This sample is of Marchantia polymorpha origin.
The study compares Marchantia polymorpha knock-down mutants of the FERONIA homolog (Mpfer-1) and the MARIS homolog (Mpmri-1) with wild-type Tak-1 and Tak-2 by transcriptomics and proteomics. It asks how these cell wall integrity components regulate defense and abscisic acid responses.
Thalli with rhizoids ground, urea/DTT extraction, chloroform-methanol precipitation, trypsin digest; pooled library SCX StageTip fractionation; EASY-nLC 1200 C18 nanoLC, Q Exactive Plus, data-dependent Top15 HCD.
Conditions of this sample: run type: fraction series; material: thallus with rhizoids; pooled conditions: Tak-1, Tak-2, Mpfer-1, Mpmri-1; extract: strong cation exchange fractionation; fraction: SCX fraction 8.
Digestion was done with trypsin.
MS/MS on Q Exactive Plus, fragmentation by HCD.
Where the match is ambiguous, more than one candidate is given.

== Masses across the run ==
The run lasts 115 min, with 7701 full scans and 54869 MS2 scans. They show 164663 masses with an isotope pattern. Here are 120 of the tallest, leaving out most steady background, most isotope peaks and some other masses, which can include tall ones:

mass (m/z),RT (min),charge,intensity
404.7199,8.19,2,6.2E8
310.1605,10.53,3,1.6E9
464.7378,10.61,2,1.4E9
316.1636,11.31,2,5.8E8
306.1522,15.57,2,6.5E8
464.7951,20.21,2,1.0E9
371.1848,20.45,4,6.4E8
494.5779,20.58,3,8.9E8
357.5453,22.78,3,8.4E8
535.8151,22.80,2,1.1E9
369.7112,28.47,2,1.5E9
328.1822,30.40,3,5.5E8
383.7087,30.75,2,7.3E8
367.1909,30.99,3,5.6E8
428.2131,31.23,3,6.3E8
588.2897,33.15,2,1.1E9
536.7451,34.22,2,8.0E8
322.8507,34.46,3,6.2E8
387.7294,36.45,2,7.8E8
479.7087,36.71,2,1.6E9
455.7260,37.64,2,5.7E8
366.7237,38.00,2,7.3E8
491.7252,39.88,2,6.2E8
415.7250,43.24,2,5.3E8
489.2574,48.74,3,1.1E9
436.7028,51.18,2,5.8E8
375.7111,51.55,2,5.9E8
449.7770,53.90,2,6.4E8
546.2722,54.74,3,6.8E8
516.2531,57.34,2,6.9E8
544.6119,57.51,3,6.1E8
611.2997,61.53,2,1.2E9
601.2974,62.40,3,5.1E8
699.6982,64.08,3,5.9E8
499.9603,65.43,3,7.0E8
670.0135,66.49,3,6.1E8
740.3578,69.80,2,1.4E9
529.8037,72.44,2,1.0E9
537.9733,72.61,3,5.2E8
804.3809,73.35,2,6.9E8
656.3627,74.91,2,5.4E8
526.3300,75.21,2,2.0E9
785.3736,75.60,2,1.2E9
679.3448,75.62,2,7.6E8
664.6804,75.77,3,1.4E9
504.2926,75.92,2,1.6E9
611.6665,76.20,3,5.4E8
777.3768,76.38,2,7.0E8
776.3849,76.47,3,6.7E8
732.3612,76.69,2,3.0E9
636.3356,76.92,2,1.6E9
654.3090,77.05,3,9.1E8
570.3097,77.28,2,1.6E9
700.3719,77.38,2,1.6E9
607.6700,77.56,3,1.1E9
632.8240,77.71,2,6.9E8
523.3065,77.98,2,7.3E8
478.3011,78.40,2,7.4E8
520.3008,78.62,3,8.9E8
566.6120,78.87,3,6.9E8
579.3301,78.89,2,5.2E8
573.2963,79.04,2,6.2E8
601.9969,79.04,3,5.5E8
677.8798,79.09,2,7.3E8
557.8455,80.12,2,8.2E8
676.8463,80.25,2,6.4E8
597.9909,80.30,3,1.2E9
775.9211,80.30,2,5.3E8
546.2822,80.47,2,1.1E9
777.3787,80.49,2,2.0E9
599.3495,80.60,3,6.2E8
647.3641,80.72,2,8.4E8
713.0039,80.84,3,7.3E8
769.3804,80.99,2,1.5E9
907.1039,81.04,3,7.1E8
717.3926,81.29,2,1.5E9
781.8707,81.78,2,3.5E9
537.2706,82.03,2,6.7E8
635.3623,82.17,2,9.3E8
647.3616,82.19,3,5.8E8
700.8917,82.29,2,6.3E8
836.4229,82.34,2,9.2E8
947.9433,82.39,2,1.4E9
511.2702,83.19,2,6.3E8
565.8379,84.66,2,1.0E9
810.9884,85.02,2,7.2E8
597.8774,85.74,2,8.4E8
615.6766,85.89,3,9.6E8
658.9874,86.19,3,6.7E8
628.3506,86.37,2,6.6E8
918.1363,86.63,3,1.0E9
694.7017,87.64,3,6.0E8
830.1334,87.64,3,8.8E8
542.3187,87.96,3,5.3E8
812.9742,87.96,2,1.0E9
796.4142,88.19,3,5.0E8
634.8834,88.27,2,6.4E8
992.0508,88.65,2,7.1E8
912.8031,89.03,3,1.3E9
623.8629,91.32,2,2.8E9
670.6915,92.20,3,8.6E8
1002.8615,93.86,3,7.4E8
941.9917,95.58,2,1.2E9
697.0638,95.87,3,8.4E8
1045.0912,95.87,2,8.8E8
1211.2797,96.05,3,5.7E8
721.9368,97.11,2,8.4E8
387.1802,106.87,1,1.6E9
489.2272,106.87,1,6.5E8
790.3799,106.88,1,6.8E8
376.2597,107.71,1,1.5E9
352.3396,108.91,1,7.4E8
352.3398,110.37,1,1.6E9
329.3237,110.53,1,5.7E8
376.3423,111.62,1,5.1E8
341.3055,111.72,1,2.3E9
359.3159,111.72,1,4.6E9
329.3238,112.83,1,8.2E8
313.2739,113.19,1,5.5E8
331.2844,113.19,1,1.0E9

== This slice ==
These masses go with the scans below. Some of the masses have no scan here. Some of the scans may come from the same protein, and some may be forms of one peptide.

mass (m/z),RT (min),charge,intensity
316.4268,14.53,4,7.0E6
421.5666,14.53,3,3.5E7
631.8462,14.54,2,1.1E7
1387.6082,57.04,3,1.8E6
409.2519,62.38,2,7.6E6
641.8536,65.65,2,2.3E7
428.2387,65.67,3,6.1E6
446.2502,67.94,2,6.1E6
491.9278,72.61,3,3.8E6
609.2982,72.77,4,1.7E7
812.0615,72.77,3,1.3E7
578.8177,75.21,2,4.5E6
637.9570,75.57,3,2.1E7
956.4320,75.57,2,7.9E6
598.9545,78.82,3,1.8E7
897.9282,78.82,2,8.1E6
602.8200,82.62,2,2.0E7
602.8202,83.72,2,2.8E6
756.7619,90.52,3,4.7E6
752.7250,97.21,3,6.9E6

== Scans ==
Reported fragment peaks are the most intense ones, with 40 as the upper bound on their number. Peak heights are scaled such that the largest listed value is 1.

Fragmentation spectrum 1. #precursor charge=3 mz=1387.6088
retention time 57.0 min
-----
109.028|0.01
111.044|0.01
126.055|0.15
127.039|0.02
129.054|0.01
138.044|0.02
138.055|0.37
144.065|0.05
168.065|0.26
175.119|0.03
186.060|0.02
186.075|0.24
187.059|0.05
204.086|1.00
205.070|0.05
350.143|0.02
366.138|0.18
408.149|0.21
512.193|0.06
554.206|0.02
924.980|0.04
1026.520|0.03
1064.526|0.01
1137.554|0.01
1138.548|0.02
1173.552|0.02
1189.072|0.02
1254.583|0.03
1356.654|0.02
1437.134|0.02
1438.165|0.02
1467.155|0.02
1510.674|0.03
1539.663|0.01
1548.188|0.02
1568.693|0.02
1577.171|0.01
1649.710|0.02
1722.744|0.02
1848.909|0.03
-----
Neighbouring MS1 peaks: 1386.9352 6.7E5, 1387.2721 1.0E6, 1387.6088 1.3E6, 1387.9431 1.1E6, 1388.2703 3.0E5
Best match: unknown

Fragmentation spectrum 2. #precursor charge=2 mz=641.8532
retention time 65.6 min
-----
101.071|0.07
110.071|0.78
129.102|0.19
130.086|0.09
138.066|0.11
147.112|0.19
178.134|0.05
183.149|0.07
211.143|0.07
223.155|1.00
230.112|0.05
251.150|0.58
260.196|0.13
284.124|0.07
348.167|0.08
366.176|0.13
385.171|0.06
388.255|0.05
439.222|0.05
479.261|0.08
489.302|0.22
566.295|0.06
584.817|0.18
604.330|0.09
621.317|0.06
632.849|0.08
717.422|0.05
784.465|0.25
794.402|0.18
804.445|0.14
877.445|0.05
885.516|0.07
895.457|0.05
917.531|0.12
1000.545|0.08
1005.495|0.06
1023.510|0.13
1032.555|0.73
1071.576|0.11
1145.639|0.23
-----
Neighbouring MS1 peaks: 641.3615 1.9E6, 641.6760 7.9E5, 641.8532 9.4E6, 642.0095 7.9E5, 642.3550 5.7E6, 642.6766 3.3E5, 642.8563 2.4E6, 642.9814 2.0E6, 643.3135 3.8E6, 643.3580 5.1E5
Best match: HIDLSIDTQIK (confidence 99%)
Source protein: Uncharacterized protein (AXG93_4280s1090, A0A176WLM3)
Identified fragments:
-----
101.071|0.07 = Imm-Q
110.071|0.78 = Imm-H
129.102|0.19 = y1-H2O
130.086|0.09 = y1-NH3
138.066|0.11 = ?
147.112|0.19 = y1
178.134|0.05 = ?
183.149|0.07 = ?
211.143|0.07 = ?
223.155|1.00 = a2
230.112|0.05 = TQ internal
251.150|0.58 = b2
260.196|0.13 = y2
284.124|0.07 = ?
348.167|0.08 = b3-H2O
366.176|0.13 = b3
385.171|0.06 = ?
388.255|0.05 = y3
439.222|0.05 = b8-H2O++
479.261|0.08 = b4
489.302|0.22 = y4
566.295|0.06 = b5
584.817|0.18 = ?
604.330|0.09 = y5
621.317|0.06 = ?
632.849|0.08 = p-H2O++
717.422|0.05 = ?
784.465|0.25 = ?
794.402|0.18 = b7
804.445|0.14 = y7
877.445|0.05 = b8-H2O
885.516|0.07 = ?
895.457|0.05 = b8
917.531|0.12 = y8
1000.545|0.08 = ?
1005.495|0.06 = b9-H2O
1023.510|0.13 = b9
1032.555|0.73 = y9
1071.576|0.11 = ?
1145.639|0.23 = y10
-----

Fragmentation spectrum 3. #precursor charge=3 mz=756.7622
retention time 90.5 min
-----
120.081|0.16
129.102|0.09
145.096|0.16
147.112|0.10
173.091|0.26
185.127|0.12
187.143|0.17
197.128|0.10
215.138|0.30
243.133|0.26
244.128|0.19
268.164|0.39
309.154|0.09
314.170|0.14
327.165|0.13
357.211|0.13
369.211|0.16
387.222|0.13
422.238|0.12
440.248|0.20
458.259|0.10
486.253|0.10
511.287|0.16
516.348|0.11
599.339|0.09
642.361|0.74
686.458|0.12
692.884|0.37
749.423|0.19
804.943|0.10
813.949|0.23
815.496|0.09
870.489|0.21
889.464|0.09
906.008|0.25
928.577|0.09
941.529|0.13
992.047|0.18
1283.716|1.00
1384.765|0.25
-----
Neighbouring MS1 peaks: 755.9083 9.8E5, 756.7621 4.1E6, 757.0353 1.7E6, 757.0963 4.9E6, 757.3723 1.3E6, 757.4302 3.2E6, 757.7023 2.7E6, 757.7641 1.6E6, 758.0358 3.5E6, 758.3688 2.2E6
Best match: ATITAALELTPEELEGIKGALK (confidence 99%)
Source protein: Uncharacterized protein (AXG93_4280s1090, A0A176WLM3)
Identified fragments:
-----
120.081|0.16 = ?
129.102|0.09 = y1-H2O
145.096|0.16 = a2
147.112|0.10 = y1
173.091|0.26 = b2
185.127|0.12 = AL internal
187.143|0.17 = TI-CO internal
197.128|0.10 = TI-H2O internal
215.138|0.30 = TI internal
243.133|0.26 = LE internal
244.128|0.19 = TAA internal
268.164|0.39 = b3-H2O
309.154|0.09 = ?
314.170|0.14 = ALE internal
327.165|0.13 = ?
357.211|0.13 = ITAA internal
369.211|0.16 = b4-H2O
387.222|0.13 = b4
422.238|0.12 = ?
440.248|0.20 = b5-H2O
458.259|0.10 = b5
486.253|0.10 = ?
511.287|0.16 = b6-H2O
516.348|0.11 = y5
599.339|0.09 = ?
642.361|0.74 = y12++
686.458|0.12 = y7
692.884|0.37 = y13++
749.423|0.19 = y14++
804.943|0.10 = y15-H2O++
813.949|0.23 = y15++
815.496|0.09 = y8
870.489|0.21 = y16++
889.464|0.09 = ?
906.008|0.25 = y17++
928.577|0.09 = y9
941.529|0.13 = y18++
992.047|0.18 = y19++
1283.716|1.00 = y12
1384.765|0.25 = y13
-----

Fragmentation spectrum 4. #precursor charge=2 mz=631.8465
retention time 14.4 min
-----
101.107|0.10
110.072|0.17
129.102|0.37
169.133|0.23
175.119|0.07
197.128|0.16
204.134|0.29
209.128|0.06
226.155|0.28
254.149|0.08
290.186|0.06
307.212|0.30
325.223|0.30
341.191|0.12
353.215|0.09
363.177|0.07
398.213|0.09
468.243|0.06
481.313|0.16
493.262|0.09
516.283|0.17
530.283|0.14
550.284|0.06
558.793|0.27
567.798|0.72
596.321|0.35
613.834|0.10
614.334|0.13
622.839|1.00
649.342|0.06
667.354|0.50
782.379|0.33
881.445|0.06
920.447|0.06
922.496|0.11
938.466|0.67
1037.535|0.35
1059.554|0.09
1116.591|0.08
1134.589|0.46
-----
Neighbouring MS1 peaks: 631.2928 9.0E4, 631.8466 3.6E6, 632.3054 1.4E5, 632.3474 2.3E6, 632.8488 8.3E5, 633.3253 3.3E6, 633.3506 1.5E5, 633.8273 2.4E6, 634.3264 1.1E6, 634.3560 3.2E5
Best match: KPVGVDAPTGHGK (confidence 99%)
Source protein: CASP-like protein (AXG93_3786s1070, A0A176VZH5)
Identified fragments:
-----
101.107|0.10 = a1
110.072|0.17 = Imm-H
129.102|0.37 = y1-H2O
169.133|0.23 = PV-CO internal
175.119|0.07 = ?
197.128|0.16 = PV internal
204.134|0.29 = y2
209.128|0.06 = b2-NH3
226.155|0.28 = b2
254.149|0.08 = PVG internal
290.186|0.06 = ?
307.212|0.30 = b3-H2O
325.223|0.30 = b3
341.191|0.12 = y3
353.215|0.09 = PVGV internal
363.177|0.07 = ?
398.213|0.09 = y4
468.243|0.06 = PVGVD internal
481.313|0.16 = b5
493.262|0.09 = ?
516.283|0.17 = ?
530.283|0.14 = b11++
550.284|0.06 = b12-NH3++
558.793|0.27 = b12++
567.798|0.72 = y12++
596.321|0.35 = ?
613.834|0.10 = ?
614.334|0.13 = ?
622.839|1.00 = p-H2O++
649.342|0.06 = y7-H2O
667.354|0.50 = y7
782.379|0.33 = y8
881.445|0.06 = y9
920.447|0.06 = y10-H2O
922.496|0.11 = b10
938.466|0.67 = y10
1037.535|0.35 = y11
1059.554|0.09 = b11
1116.591|0.08 = ?
1134.589|0.46 = y12
-----

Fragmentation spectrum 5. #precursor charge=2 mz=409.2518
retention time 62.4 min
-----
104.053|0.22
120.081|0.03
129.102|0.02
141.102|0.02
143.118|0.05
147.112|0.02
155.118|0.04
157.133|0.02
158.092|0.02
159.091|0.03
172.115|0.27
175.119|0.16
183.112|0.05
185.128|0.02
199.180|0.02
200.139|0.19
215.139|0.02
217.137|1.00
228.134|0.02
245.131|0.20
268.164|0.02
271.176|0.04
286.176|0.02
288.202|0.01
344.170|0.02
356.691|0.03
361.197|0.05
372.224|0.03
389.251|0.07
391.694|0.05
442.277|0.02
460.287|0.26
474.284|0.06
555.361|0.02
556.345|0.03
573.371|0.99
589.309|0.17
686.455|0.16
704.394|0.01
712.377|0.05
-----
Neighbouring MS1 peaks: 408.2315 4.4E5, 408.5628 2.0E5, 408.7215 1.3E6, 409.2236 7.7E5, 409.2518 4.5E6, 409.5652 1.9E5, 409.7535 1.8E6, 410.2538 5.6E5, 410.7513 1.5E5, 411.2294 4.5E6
Best match: MILATLR (confidence 99%)
Source protein: CASP-like protein (AXG93_3786s1070, A0A176VZH5)
Identified fragments:
-----
104.053|0.22 = Imm-M
120.081|0.03 = ?
129.102|0.02 = ?
141.102|0.02 = ?
143.118|0.05 = ?
147.112|0.02 = ?
155.118|0.04 = ?
157.133|0.02 = LA-CO internal
158.092|0.02 = y1-NH3
159.091|0.03 = ?
172.115|0.27 = ?
175.119|0.16 = y1
183.112|0.05 = ?
185.128|0.02 = LA internal
199.180|0.02 = ?
200.139|0.19 = ?
215.139|0.02 = TL internal
217.137|1.00 = a2
228.134|0.02 = ?
245.131|0.20 = b2
268.164|0.02 = LAT-H2O internal
271.176|0.04 = y2-NH3
286.176|0.02 = LAT internal
288.202|0.01 = y2
344.170|0.02 = ?
356.691|0.03 = ?
361.197|0.05 = ?
372.224|0.03 = y3-NH3
389.251|0.07 = y3
391.694|0.05 = ?
442.277|0.02 = y4-H2O
460.287|0.26 = y4
474.284|0.06 = ?
555.361|0.02 = y5-H2O
556.345|0.03 = y5-NH3
573.371|0.99 = y5
589.309|0.17 = ?
686.455|0.16 = y6
704.394|0.01 = ?
712.377|0.05 = ?
-----

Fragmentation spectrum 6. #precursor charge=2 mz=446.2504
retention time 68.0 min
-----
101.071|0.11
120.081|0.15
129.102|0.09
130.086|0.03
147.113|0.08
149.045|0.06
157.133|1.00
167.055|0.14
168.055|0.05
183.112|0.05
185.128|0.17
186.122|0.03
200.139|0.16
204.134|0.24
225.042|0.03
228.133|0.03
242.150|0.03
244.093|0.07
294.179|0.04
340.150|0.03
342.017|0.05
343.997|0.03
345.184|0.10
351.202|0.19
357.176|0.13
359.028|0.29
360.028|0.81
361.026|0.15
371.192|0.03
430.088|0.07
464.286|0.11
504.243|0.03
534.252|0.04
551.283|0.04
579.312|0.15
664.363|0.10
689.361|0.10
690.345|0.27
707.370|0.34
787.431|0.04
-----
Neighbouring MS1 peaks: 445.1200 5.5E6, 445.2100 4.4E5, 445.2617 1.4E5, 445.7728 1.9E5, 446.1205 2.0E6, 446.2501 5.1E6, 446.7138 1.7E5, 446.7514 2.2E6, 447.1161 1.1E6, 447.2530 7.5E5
Best match: AIQDLFGK (confidence 99%)
Source protein: Uncharacterized protein (AXG93_4280s1090, A0A176WLM3)
Identified fragments:
-----
101.071|0.11 = Imm-Q
120.081|0.15 = Imm-F
129.102|0.09 = y1-H2O
130.086|0.03 = y1-NH3
147.113|0.08 = y1
149.045|0.06 = ?
157.133|1.00 = a2
167.055|0.14 = ?
168.055|0.05 = ?
183.112|0.05 = ?
185.128|0.17 = b2
186.122|0.03 = y2-H2O
200.139|0.16 = ?
204.134|0.24 = y2
225.042|0.03 = ?
228.133|0.03 = ?
242.150|0.03 = IQ internal
244.093|0.07 = QD internal
294.179|0.04 = ?
340.150|0.03 = ?
342.017|0.05 = ?
343.997|0.03 = ?
345.184|0.10 = y6-H2O++
351.202|0.19 = y3
357.176|0.13 = IQD internal
359.028|0.29 = ?
360.028|0.81 = ?
361.026|0.15 = ?
371.192|0.03 = ?
430.088|0.07 = ?
464.286|0.11 = y4
504.243|0.03 = QDLF internal
534.252|0.04 = ?
551.283|0.04 = ?
579.312|0.15 = y5
664.363|0.10 = ?
689.361|0.10 = y6-H2O
690.345|0.27 = y6-NH3
707.370|0.34 = y6
787.431|0.04 = ?
-----

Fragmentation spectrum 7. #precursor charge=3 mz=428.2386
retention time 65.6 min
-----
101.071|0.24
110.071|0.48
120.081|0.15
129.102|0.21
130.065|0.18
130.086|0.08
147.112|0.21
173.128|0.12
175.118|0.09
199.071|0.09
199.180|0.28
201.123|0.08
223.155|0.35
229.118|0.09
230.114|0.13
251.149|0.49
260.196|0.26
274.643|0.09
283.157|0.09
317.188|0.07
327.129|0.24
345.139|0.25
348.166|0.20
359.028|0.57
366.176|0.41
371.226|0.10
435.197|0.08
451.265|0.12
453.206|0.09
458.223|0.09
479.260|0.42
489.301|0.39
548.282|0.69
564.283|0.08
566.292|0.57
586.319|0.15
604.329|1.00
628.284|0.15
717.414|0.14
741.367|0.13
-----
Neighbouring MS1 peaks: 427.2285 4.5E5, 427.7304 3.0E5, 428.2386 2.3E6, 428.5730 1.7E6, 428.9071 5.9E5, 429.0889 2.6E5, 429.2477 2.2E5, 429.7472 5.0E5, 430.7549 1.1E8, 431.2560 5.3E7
The same neutral mass as scan 2, at another charge and at about the same time. The peaks in common include that scan's b2, b3, b4, b5, y1, y2, y4 and y5.
Best match: HIDLSIDTQIK (confidence 99%)
Source protein: Uncharacterized protein (AXG93_4280s1090, A0A176WLM3)
Identified fragments:
-----
101.071|0.24 = Imm-Q
110.071|0.48 = Imm-H
120.081|0.15 = ?
129.102|0.21 = y1-H2O
130.065|0.18 = ?
130.086|0.08 = y1-NH3
147.112|0.21 = y1
173.128|0.12 = LS-CO internal
175.118|0.09 = ?
199.071|0.09 = ?
199.180|0.28 = ?
201.123|0.08 = LS internal
223.155|0.35 = a2
229.118|0.09 = ID internal
230.114|0.13 = TQ internal
251.149|0.49 = b2
260.196|0.26 = y2
274.643|0.09 = b5-H2O++
283.157|0.09 = ?
317.188|0.07 = ?
327.129|0.24 = DTQ-H2O internal
345.139|0.25 = DTQ internal
348.166|0.20 = b3-H2O
359.028|0.57 = ?
366.176|0.41 = b3
371.226|0.10 = y3-NH3
435.197|0.08 = ?
451.265|0.12 = a4
453.206|0.09 = ?
458.223|0.09 = IDTQ internal
479.260|0.42 = b4
489.301|0.39 = y4
548.282|0.69 = b5-H2O
564.283|0.08 = ?
566.292|0.57 = b5
586.319|0.15 = y5-H2O
604.329|1.00 = y5
628.284|0.15 = ?
717.414|0.14 = y6
741.367|0.13 = ?
-----

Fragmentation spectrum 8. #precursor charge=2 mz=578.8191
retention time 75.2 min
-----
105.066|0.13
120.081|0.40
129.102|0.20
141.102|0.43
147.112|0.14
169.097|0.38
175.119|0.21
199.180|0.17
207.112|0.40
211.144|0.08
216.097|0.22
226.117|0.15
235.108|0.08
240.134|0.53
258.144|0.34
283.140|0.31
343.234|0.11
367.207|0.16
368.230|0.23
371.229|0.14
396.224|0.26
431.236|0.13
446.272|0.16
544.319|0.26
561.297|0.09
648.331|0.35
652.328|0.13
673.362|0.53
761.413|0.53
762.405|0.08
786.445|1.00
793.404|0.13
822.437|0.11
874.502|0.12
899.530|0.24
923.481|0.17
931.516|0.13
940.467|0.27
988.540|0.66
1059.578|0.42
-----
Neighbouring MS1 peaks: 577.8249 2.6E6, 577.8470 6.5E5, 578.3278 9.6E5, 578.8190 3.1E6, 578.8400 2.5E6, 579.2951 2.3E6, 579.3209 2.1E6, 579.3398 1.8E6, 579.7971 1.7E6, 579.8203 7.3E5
Best match: PAGGIISDLTGR (confidence 99%)
Source protein: Major facilitator superfamily (MFS) profile domain-containing protein (AXG93_2506s1030, A0A176VZ04)
Identified fragments:
-----
105.066|0.13 = ?
120.081|0.40 = ?
129.102|0.20 = ?
141.102|0.43 = a2
147.112|0.14 = ?
169.097|0.38 = b2
175.119|0.21 = y1
199.180|0.17 = ?
207.112|0.40 = ?
211.144|0.08 = ?
216.097|0.22 = ?
226.117|0.15 = b3
235.108|0.08 = ?
240.134|0.53 = ?
258.144|0.34 = ?
283.140|0.31 = b4
343.234|0.11 = ?
367.207|0.16 = ?
368.230|0.23 = a5
371.229|0.14 = GIIS internal
396.224|0.26 = b5
431.236|0.13 = ?
446.272|0.16 = y4
544.319|0.26 = ?
561.297|0.09 = y5
648.331|0.35 = y6
652.328|0.13 = ?
673.362|0.53 = ?
761.413|0.53 = y7
762.405|0.08 = ?
786.445|1.00 = ?
793.404|0.13 = ?
822.437|0.11 = ?
874.502|0.12 = y8
899.530|0.24 = ?
923.481|0.17 = ?
931.516|0.13 = y9
940.467|0.27 = ?
988.540|0.66 = y10
1059.578|0.42 = y11
-----

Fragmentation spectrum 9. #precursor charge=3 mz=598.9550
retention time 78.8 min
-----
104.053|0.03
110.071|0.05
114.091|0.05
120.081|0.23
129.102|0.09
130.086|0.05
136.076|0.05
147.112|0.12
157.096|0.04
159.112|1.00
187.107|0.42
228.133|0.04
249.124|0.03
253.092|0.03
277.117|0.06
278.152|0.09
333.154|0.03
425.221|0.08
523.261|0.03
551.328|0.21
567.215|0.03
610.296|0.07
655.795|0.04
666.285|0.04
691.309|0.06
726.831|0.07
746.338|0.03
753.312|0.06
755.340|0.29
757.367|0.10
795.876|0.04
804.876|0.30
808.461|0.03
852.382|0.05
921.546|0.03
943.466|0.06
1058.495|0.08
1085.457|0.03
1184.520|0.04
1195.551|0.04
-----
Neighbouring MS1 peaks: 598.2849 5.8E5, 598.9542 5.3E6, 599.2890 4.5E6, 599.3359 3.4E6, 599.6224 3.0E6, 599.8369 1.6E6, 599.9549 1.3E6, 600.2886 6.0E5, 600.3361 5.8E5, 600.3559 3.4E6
Best match: SVVGAADHDSVFGQFMK (confidence 99%)
Source protein: Uncharacterized protein (AXG93_4280s1090, A0A176WLM3)
Identified fragments:
-----
104.053|0.03 = Imm-M
110.071|0.05 = Imm-H
114.091|0.05 = ?
120.081|0.23 = Imm-F
129.102|0.09 = y1-H2O
130.086|0.05 = y1-NH3
136.076|0.05 = ?
147.112|0.12 = y1
157.096|0.04 = VG internal
159.112|1.00 = a2
187.107|0.42 = b2
228.133|0.04 = VGA internal
249.124|0.03 = ?
253.092|0.03 = DH internal
277.117|0.06 = ?
278.152|0.09 = y2
333.154|0.03 = FGQ internal
425.221|0.08 = y3
523.261|0.03 = ?
551.328|0.21 = ?
567.215|0.03 = ?
610.296|0.07 = y5
655.795|0.04 = y11++
666.285|0.04 = ?
691.309|0.06 = y12++
726.831|0.07 = y13++
746.338|0.03 = y14-H2O++
753.312|0.06 = ?
755.340|0.29 = y14++
757.367|0.10 = y6
795.876|0.04 = y15-H2O++
804.876|0.30 = y15++
808.461|0.03 = ?
852.382|0.05 = b9
921.546|0.03 = ?
943.466|0.06 = y8
1058.495|0.08 = y9
1085.457|0.03 = ?
1184.520|0.04 = ?
1195.551|0.04 = y10
-----

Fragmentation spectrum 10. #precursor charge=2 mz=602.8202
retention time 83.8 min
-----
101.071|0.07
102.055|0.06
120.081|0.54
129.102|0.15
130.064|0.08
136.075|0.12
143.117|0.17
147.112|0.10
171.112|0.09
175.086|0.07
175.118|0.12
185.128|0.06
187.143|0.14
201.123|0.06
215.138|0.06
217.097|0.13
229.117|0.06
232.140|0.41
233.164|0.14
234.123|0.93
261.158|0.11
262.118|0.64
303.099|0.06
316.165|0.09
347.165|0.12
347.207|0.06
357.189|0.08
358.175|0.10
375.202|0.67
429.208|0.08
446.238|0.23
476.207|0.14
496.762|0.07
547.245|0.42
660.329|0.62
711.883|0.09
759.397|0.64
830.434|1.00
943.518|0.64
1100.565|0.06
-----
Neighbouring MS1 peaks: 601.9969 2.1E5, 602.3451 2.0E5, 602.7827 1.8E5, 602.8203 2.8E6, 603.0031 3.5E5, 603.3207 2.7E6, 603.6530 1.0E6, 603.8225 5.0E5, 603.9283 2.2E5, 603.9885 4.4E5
Best match: NFLAVLAEN(deam)GR (confidence 99%)
Source protein: Uncharacterized protein (AXG93_4280s1090, A0A176WLM3)
Identified fragments:
-----
101.071|0.07 = ?
102.055|0.06 = Imm-E
120.081|0.54 = Imm-F
129.102|0.15 = ?
130.064|0.08 = ?
136.075|0.12 = ?
143.117|0.17 = AV-CO internal
147.112|0.10 = ?
171.112|0.09 = AV internal
175.086|0.07 = ?
175.118|0.12 = y1
185.128|0.06 = LA internal
187.143|0.14 = ?
201.123|0.06 = ?
215.138|0.06 = ?
217.097|0.13 = ?
229.117|0.06 = ?
232.140|0.41 = y2
233.164|0.14 = FL-CO internal
234.123|0.93 = a2
261.158|0.11 = FL internal
262.118|0.64 = b2
303.099|0.06 = ?
316.165|0.09 = ?
347.165|0.12 = y3
347.207|0.06 = a3
357.189|0.08 = b3-H2O
358.175|0.10 = b3-NH3
375.202|0.67 = b3
429.208|0.08 = b4-NH3
446.238|0.23 = b4
476.207|0.14 = y4
496.762|0.07 = ?
547.245|0.42 = y5
660.329|0.62 = y6
711.883|0.09 = ?
759.397|0.64 = y7
830.434|1.00 = y8
943.518|0.64 = y9
1100.565|0.06 = ?
-----

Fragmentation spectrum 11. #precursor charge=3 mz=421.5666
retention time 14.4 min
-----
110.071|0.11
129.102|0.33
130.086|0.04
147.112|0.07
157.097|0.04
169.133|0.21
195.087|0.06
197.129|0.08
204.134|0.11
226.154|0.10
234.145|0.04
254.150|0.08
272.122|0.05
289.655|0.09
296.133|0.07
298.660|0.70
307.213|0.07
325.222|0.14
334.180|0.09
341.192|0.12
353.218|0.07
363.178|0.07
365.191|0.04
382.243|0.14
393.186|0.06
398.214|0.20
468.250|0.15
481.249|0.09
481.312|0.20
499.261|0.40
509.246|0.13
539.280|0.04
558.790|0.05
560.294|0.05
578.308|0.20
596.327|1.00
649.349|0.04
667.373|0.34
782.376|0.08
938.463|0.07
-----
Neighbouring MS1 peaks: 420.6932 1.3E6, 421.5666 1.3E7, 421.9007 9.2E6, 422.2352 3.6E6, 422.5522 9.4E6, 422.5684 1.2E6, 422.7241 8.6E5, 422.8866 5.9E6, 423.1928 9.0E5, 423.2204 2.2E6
The same neutral mass as scan 4, in a different charge state and at about the same time. Shared peaks include scan 4's b3, b5, b12++, y2, y3, y4, y8 and y10.
Best match: KPVGVDAPTGHGK (confidence 99%)
Source protein: CASP-like protein (AXG93_3786s1070, A0A176VZH5)
Identified fragments:
-----
110.071|0.11 = Imm-H
129.102|0.33 = y1-H2O
130.086|0.04 = y1-NH3
147.112|0.07 = y1
157.097|0.04 = VG internal
169.133|0.21 = PV-CO internal
195.087|0.06 = GH internal
197.129|0.08 = PV internal
204.134|0.11 = y2
226.154|0.10 = b2
234.145|0.04 = ?
254.150|0.08 = PVG internal
272.122|0.05 = GVD internal
289.655|0.09 = y6-H2O++
296.133|0.07 = TGH internal
298.660|0.70 = y6++
307.213|0.07 = b3-H2O
325.222|0.14 = b3
334.180|0.09 = y7++
341.192|0.12 = y3
353.218|0.07 = PVGV internal
363.178|0.07 = ?
365.191|0.04 = ?
382.243|0.14 = b4
393.186|0.06 = PTGH internal
398.214|0.20 = y4
468.250|0.15 = ?
481.249|0.09 = y5-H2O
481.312|0.20 = b5
499.261|0.40 = y5
509.246|0.13 = ?
539.280|0.04 = PVGVDA internal
558.790|0.05 = b12++
560.294|0.05 = ?
578.308|0.20 = y6-H2O
596.327|1.00 = ?
649.349|0.04 = ?
667.373|0.34 = b7
782.376|0.08 = y8
938.463|0.07 = y10
-----

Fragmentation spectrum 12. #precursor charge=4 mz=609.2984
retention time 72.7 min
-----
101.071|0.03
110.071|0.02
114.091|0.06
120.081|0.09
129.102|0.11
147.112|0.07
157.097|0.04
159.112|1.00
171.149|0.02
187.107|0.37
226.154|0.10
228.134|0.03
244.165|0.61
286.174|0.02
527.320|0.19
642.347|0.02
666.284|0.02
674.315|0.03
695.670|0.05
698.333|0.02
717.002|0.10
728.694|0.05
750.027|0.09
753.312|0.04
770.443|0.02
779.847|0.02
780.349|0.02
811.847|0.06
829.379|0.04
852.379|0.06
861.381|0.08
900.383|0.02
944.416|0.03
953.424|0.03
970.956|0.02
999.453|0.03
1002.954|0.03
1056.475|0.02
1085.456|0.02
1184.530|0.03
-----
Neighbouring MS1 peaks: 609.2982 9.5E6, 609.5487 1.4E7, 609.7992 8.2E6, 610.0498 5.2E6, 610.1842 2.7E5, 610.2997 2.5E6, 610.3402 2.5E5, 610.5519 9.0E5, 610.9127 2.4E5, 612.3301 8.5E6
Compared with scan 9, this peptide measures about 639.32 Da heavier. The peaks in common include that scan's b2, b9 and y1.
Best match: SVVGAADHDSVFGQFM(ox)KDPSVPK (confidence 90%)
Source protein: Uncharacterized protein (AXG93_4280s1090, A0A176WLM3)
Identified fragments:
-----
101.071|0.03 = Imm-Q
110.071|0.02 = Imm-H
114.091|0.06 = ?
120.081|0.09 = Imm-F
129.102|0.11 = y1-H2O
147.112|0.07 = y1
157.097|0.04 = VG internal
159.112|1.00 = a2
171.149|0.02 = ?
187.107|0.37 = b2
226.154|0.10 = y2-H2O
228.134|0.03 = VGA internal
244.165|0.61 = y2
286.174|0.02 = b3
527.320|0.19 = y5
642.347|0.02 = y6
666.284|0.02 = ?
674.315|0.03 = y18+++
695.670|0.05 = ?
698.333|0.02 = ?
717.002|0.10 = y20+++
728.694|0.05 = ?
750.027|0.09 = y21+++
753.312|0.04 = ?
770.443|0.02 = y7
779.847|0.02 = ?
780.349|0.02 = ?
811.847|0.06 = ?
829.379|0.04 = ?
852.379|0.06 = b9
861.381|0.08 = ?
900.383|0.02 = ?
944.416|0.03 = ?
953.424|0.03 = ?
970.956|0.02 = ?
999.453|0.03 = ?
1002.954|0.03 = b19++
1056.475|0.02 = ?
1085.456|0.02 = ?
1184.530|0.03 = ?
-----

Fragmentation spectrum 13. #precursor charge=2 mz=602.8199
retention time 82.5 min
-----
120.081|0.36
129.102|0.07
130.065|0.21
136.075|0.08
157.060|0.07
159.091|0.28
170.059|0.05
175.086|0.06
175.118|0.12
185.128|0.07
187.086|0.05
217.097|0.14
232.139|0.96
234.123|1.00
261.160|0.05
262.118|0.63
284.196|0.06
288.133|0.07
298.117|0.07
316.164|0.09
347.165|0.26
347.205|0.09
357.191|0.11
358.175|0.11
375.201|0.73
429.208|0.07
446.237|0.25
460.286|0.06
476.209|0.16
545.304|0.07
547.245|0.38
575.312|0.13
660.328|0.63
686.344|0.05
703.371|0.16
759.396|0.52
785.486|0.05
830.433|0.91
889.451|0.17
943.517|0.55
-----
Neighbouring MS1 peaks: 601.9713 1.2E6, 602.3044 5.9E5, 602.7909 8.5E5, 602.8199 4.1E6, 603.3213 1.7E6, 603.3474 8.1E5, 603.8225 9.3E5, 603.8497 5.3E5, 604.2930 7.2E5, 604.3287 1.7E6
The same precursor as scan 10. The peaks in common include scan 10's y2, y3, y4, y5, y6, y7, y8 and y9.
Best match: NFLAVLAEN(deam)GR (confidence 99%)
Source protein: Uncharacterized protein (AXG93_4280s1090, A0A176WLM3)
Identified fragments:
-----
120.081|0.36 = Imm-F
129.102|0.07 = ?
130.065|0.21 = ?
136.075|0.08 = ?
157.060|0.07 = ?
159.091|0.28 = ?
170.059|0.05 = ?
175.086|0.06 = ?
175.118|0.12 = y1
185.128|0.07 = LA internal
187.086|0.05 = ?
217.097|0.14 = ?
232.139|0.96 = y2
234.123|1.00 = a2
261.160|0.05 = FL internal
262.118|0.63 = b2
284.196|0.06 = LAV internal
288.133|0.07 = ?
298.117|0.07 = ?
316.164|0.09 = ?
347.165|0.26 = y3
347.205|0.09 = a3
357.191|0.11 = b3-H2O
358.175|0.11 = b3-NH3
375.201|0.73 = b3
429.208|0.07 = b4-NH3
446.237|0.25 = b4
460.286|0.06 = ?
476.209|0.16 = y4
545.304|0.07 = b5
547.245|0.38 = y5
575.312|0.13 = ?
660.328|0.63 = y6
686.344|0.05 = ?
703.371|0.16 = ?
759.396|0.52 = y7
785.486|0.05 = ?
830.433|0.91 = y8
889.451|0.17 = ?
943.517|0.55 = y9
-----

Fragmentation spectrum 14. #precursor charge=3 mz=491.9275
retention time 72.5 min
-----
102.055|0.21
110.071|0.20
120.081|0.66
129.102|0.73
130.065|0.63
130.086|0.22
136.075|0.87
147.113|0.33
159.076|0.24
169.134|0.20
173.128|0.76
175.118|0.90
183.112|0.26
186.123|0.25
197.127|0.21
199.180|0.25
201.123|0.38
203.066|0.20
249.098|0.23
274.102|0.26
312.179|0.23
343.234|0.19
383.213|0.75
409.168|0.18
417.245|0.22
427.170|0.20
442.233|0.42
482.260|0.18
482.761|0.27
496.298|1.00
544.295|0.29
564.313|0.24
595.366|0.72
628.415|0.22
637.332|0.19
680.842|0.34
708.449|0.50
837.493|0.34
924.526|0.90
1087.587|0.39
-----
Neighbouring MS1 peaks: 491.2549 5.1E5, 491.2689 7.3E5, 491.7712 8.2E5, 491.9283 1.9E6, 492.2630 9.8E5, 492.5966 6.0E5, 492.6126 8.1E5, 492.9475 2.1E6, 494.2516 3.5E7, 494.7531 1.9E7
Best match: ISN(deam)AYSELVLAHR (confidence 95%)
Source protein: Uncharacterized protein (AXG93_4280s1090, A0A176WLM3)
Identified fragments:
-----
102.055|0.21 = Imm-E
110.071|0.20 = Imm-H
120.081|0.66 = ?
129.102|0.73 = ?
130.065|0.63 = ?
130.086|0.22 = ?
136.075|0.87 = Imm-Y
147.113|0.33 = ?
159.076|0.24 = ?
169.134|0.20 = ?
173.128|0.76 = a2
175.118|0.90 = y1
183.112|0.26 = b2-H2O
186.123|0.25 = ?
197.127|0.21 = ?
199.180|0.25 = ?
201.123|0.38 = b2
203.066|0.20 = SN(deam) internal
249.098|0.23 = ?
274.102|0.26 = SN(deam)A internal
312.179|0.23 = y2
343.234|0.19 = ?
383.213|0.75 = y3
409.168|0.18 = ?
417.245|0.22 = ?
427.170|0.20 = ?
442.233|0.42 = ?
482.260|0.18 = ?
482.761|0.27 = ?
496.298|1.00 = y4
544.295|0.29 = y9++
564.313|0.24 = ?
595.366|0.72 = y5
628.415|0.22 = ?
637.332|0.19 = y11++
680.842|0.34 = y12++
708.449|0.50 = y6
837.493|0.34 = y7
924.526|0.90 = y8
1087.587|0.39 = y9
-----

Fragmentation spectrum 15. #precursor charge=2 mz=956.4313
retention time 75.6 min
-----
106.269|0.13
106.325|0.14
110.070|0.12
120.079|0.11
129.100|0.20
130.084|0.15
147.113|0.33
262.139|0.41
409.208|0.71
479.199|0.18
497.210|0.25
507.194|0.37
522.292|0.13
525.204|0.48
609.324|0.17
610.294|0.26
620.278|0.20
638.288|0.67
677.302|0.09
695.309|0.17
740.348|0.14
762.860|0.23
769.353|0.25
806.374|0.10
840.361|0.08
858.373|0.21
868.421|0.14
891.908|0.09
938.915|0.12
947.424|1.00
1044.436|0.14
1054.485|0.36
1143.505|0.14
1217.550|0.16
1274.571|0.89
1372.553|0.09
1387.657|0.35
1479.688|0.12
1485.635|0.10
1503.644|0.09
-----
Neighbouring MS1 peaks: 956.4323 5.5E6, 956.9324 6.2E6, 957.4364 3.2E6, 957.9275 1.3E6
Best match: EGNSHLGYGEVC(cam)SIFDK (confidence 99%)
Source protein: CASP-like protein (AXG93_3786s1070, A0A176VZH5)
Identified fragments:
-----
106.269|0.13 = ?
106.325|0.14 = ?
110.070|0.12 = Imm-H
120.079|0.11 = Imm-F
129.100|0.20 = y1-H2O
130.084|0.15 = y1-NH3
147.113|0.33 = y1
262.139|0.41 = y2
409.208|0.71 = y3
479.199|0.18 = ?
497.210|0.25 = a5
507.194|0.37 = b5-H2O
522.292|0.13 = y4
525.204|0.48 = b5
609.324|0.17 = y5
610.294|0.26 = a6
620.278|0.20 = b6-H2O
638.288|0.67 = b6
677.302|0.09 = b7-H2O
695.309|0.17 = b7
740.348|0.14 = ?
762.860|0.23 = y13++
769.353|0.25 = y6
806.374|0.10 = y14++
840.361|0.08 = b8-H2O
858.373|0.21 = b8
868.421|0.14 = y7
891.908|0.09 = y16++
938.915|0.12 = ?
947.424|1.00 = p-H2O++
1044.436|0.14 = b10
1054.485|0.36 = y9
1143.505|0.14 = b11
1217.550|0.16 = y10
1274.571|0.89 = y11
1372.553|0.09 = b13-H2O
1387.657|0.35 = y12
1479.688|0.12 = ?
1485.635|0.10 = b14-H2O
1503.644|0.09 = b14
-----

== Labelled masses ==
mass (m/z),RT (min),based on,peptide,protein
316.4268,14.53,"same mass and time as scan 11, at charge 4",KPVGVDAPTGHGK,CASP-like protein (A0A176VZH5)
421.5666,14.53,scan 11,KPVGVDAPTGHGK,CASP-like protein (A0A176VZH5)
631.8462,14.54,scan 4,KPVGVDAPTGHGK,CASP-like protein (A0A176VZH5)
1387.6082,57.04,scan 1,unlabelled,-
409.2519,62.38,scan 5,MILATLR,CASP-like protein (A0A176VZH5)
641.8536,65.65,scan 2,HIDLSIDTQIK,Uncharacterized protein (A0A176WLM3)
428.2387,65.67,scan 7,HIDLSIDTQIK,Uncharacterized protein (A0A176WLM3)
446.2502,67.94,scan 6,AIQDLFGK,Uncharacterized protein (A0A176WLM3)
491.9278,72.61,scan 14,ISN(deam)AYSELVLAHR,Uncharacterized protein (A0A176WLM3)
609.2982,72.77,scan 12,SVVGAADHDSVFGQFM(ox)KDPSVPK,Uncharacterized protein (A0A176WLM3)
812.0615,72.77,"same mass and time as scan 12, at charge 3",SVVGAADHDSVFGQFM(ox)KDPSVPK,Uncharacterized protein (A0A176WLM3)
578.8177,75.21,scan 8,PAGGIISDLTGR,Major facilitator superfamily (MFS) profile domain-containing protein (A0A176VZ04)
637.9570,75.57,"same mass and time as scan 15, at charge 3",EGNSHLGYGEVC(cam)SIFDK,CASP-like protein (A0A176VZH5)
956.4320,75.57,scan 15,EGNSHLGYGEVC(cam)SIFDK,CASP-like protein (A0A176VZH5)
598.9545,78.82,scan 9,SVVGAADHDSVFGQFMK,Uncharacterized protein (A0A176WLM3)
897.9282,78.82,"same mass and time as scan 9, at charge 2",SVVGAADHDSVFGQFMK,Uncharacterized protein (A0A176WLM3)
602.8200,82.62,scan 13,NFLAVLAEN(deam)GR,Uncharacterized protein (A0A176WLM3)
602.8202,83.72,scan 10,NFLAVLAEN(deam)GR,Uncharacterized protein (A0A176WLM3)
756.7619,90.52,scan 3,ATITAALELTPEELEGIKGALK,Uncharacterized protein (A0A176WLM3)
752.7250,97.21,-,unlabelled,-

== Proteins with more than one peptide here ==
- Scans 2, 3, 6, 7, 9, 10, 12, 13 and 14: 7 peptides of Uncharacterized protein (AXG93_4280s1090, A0A176WLM3). These scans cover residues 88-110, 116-123, 133-143, 150-162, 167-188 and 219-229 of its 306 residues.
- Scans 4, 5, 11 and 15: 3 peptides of CASP-like protein (AXG93_3786s1070, A0A176VZH5). These scans cover residues 207-226 and 329-345 of its 383 residues.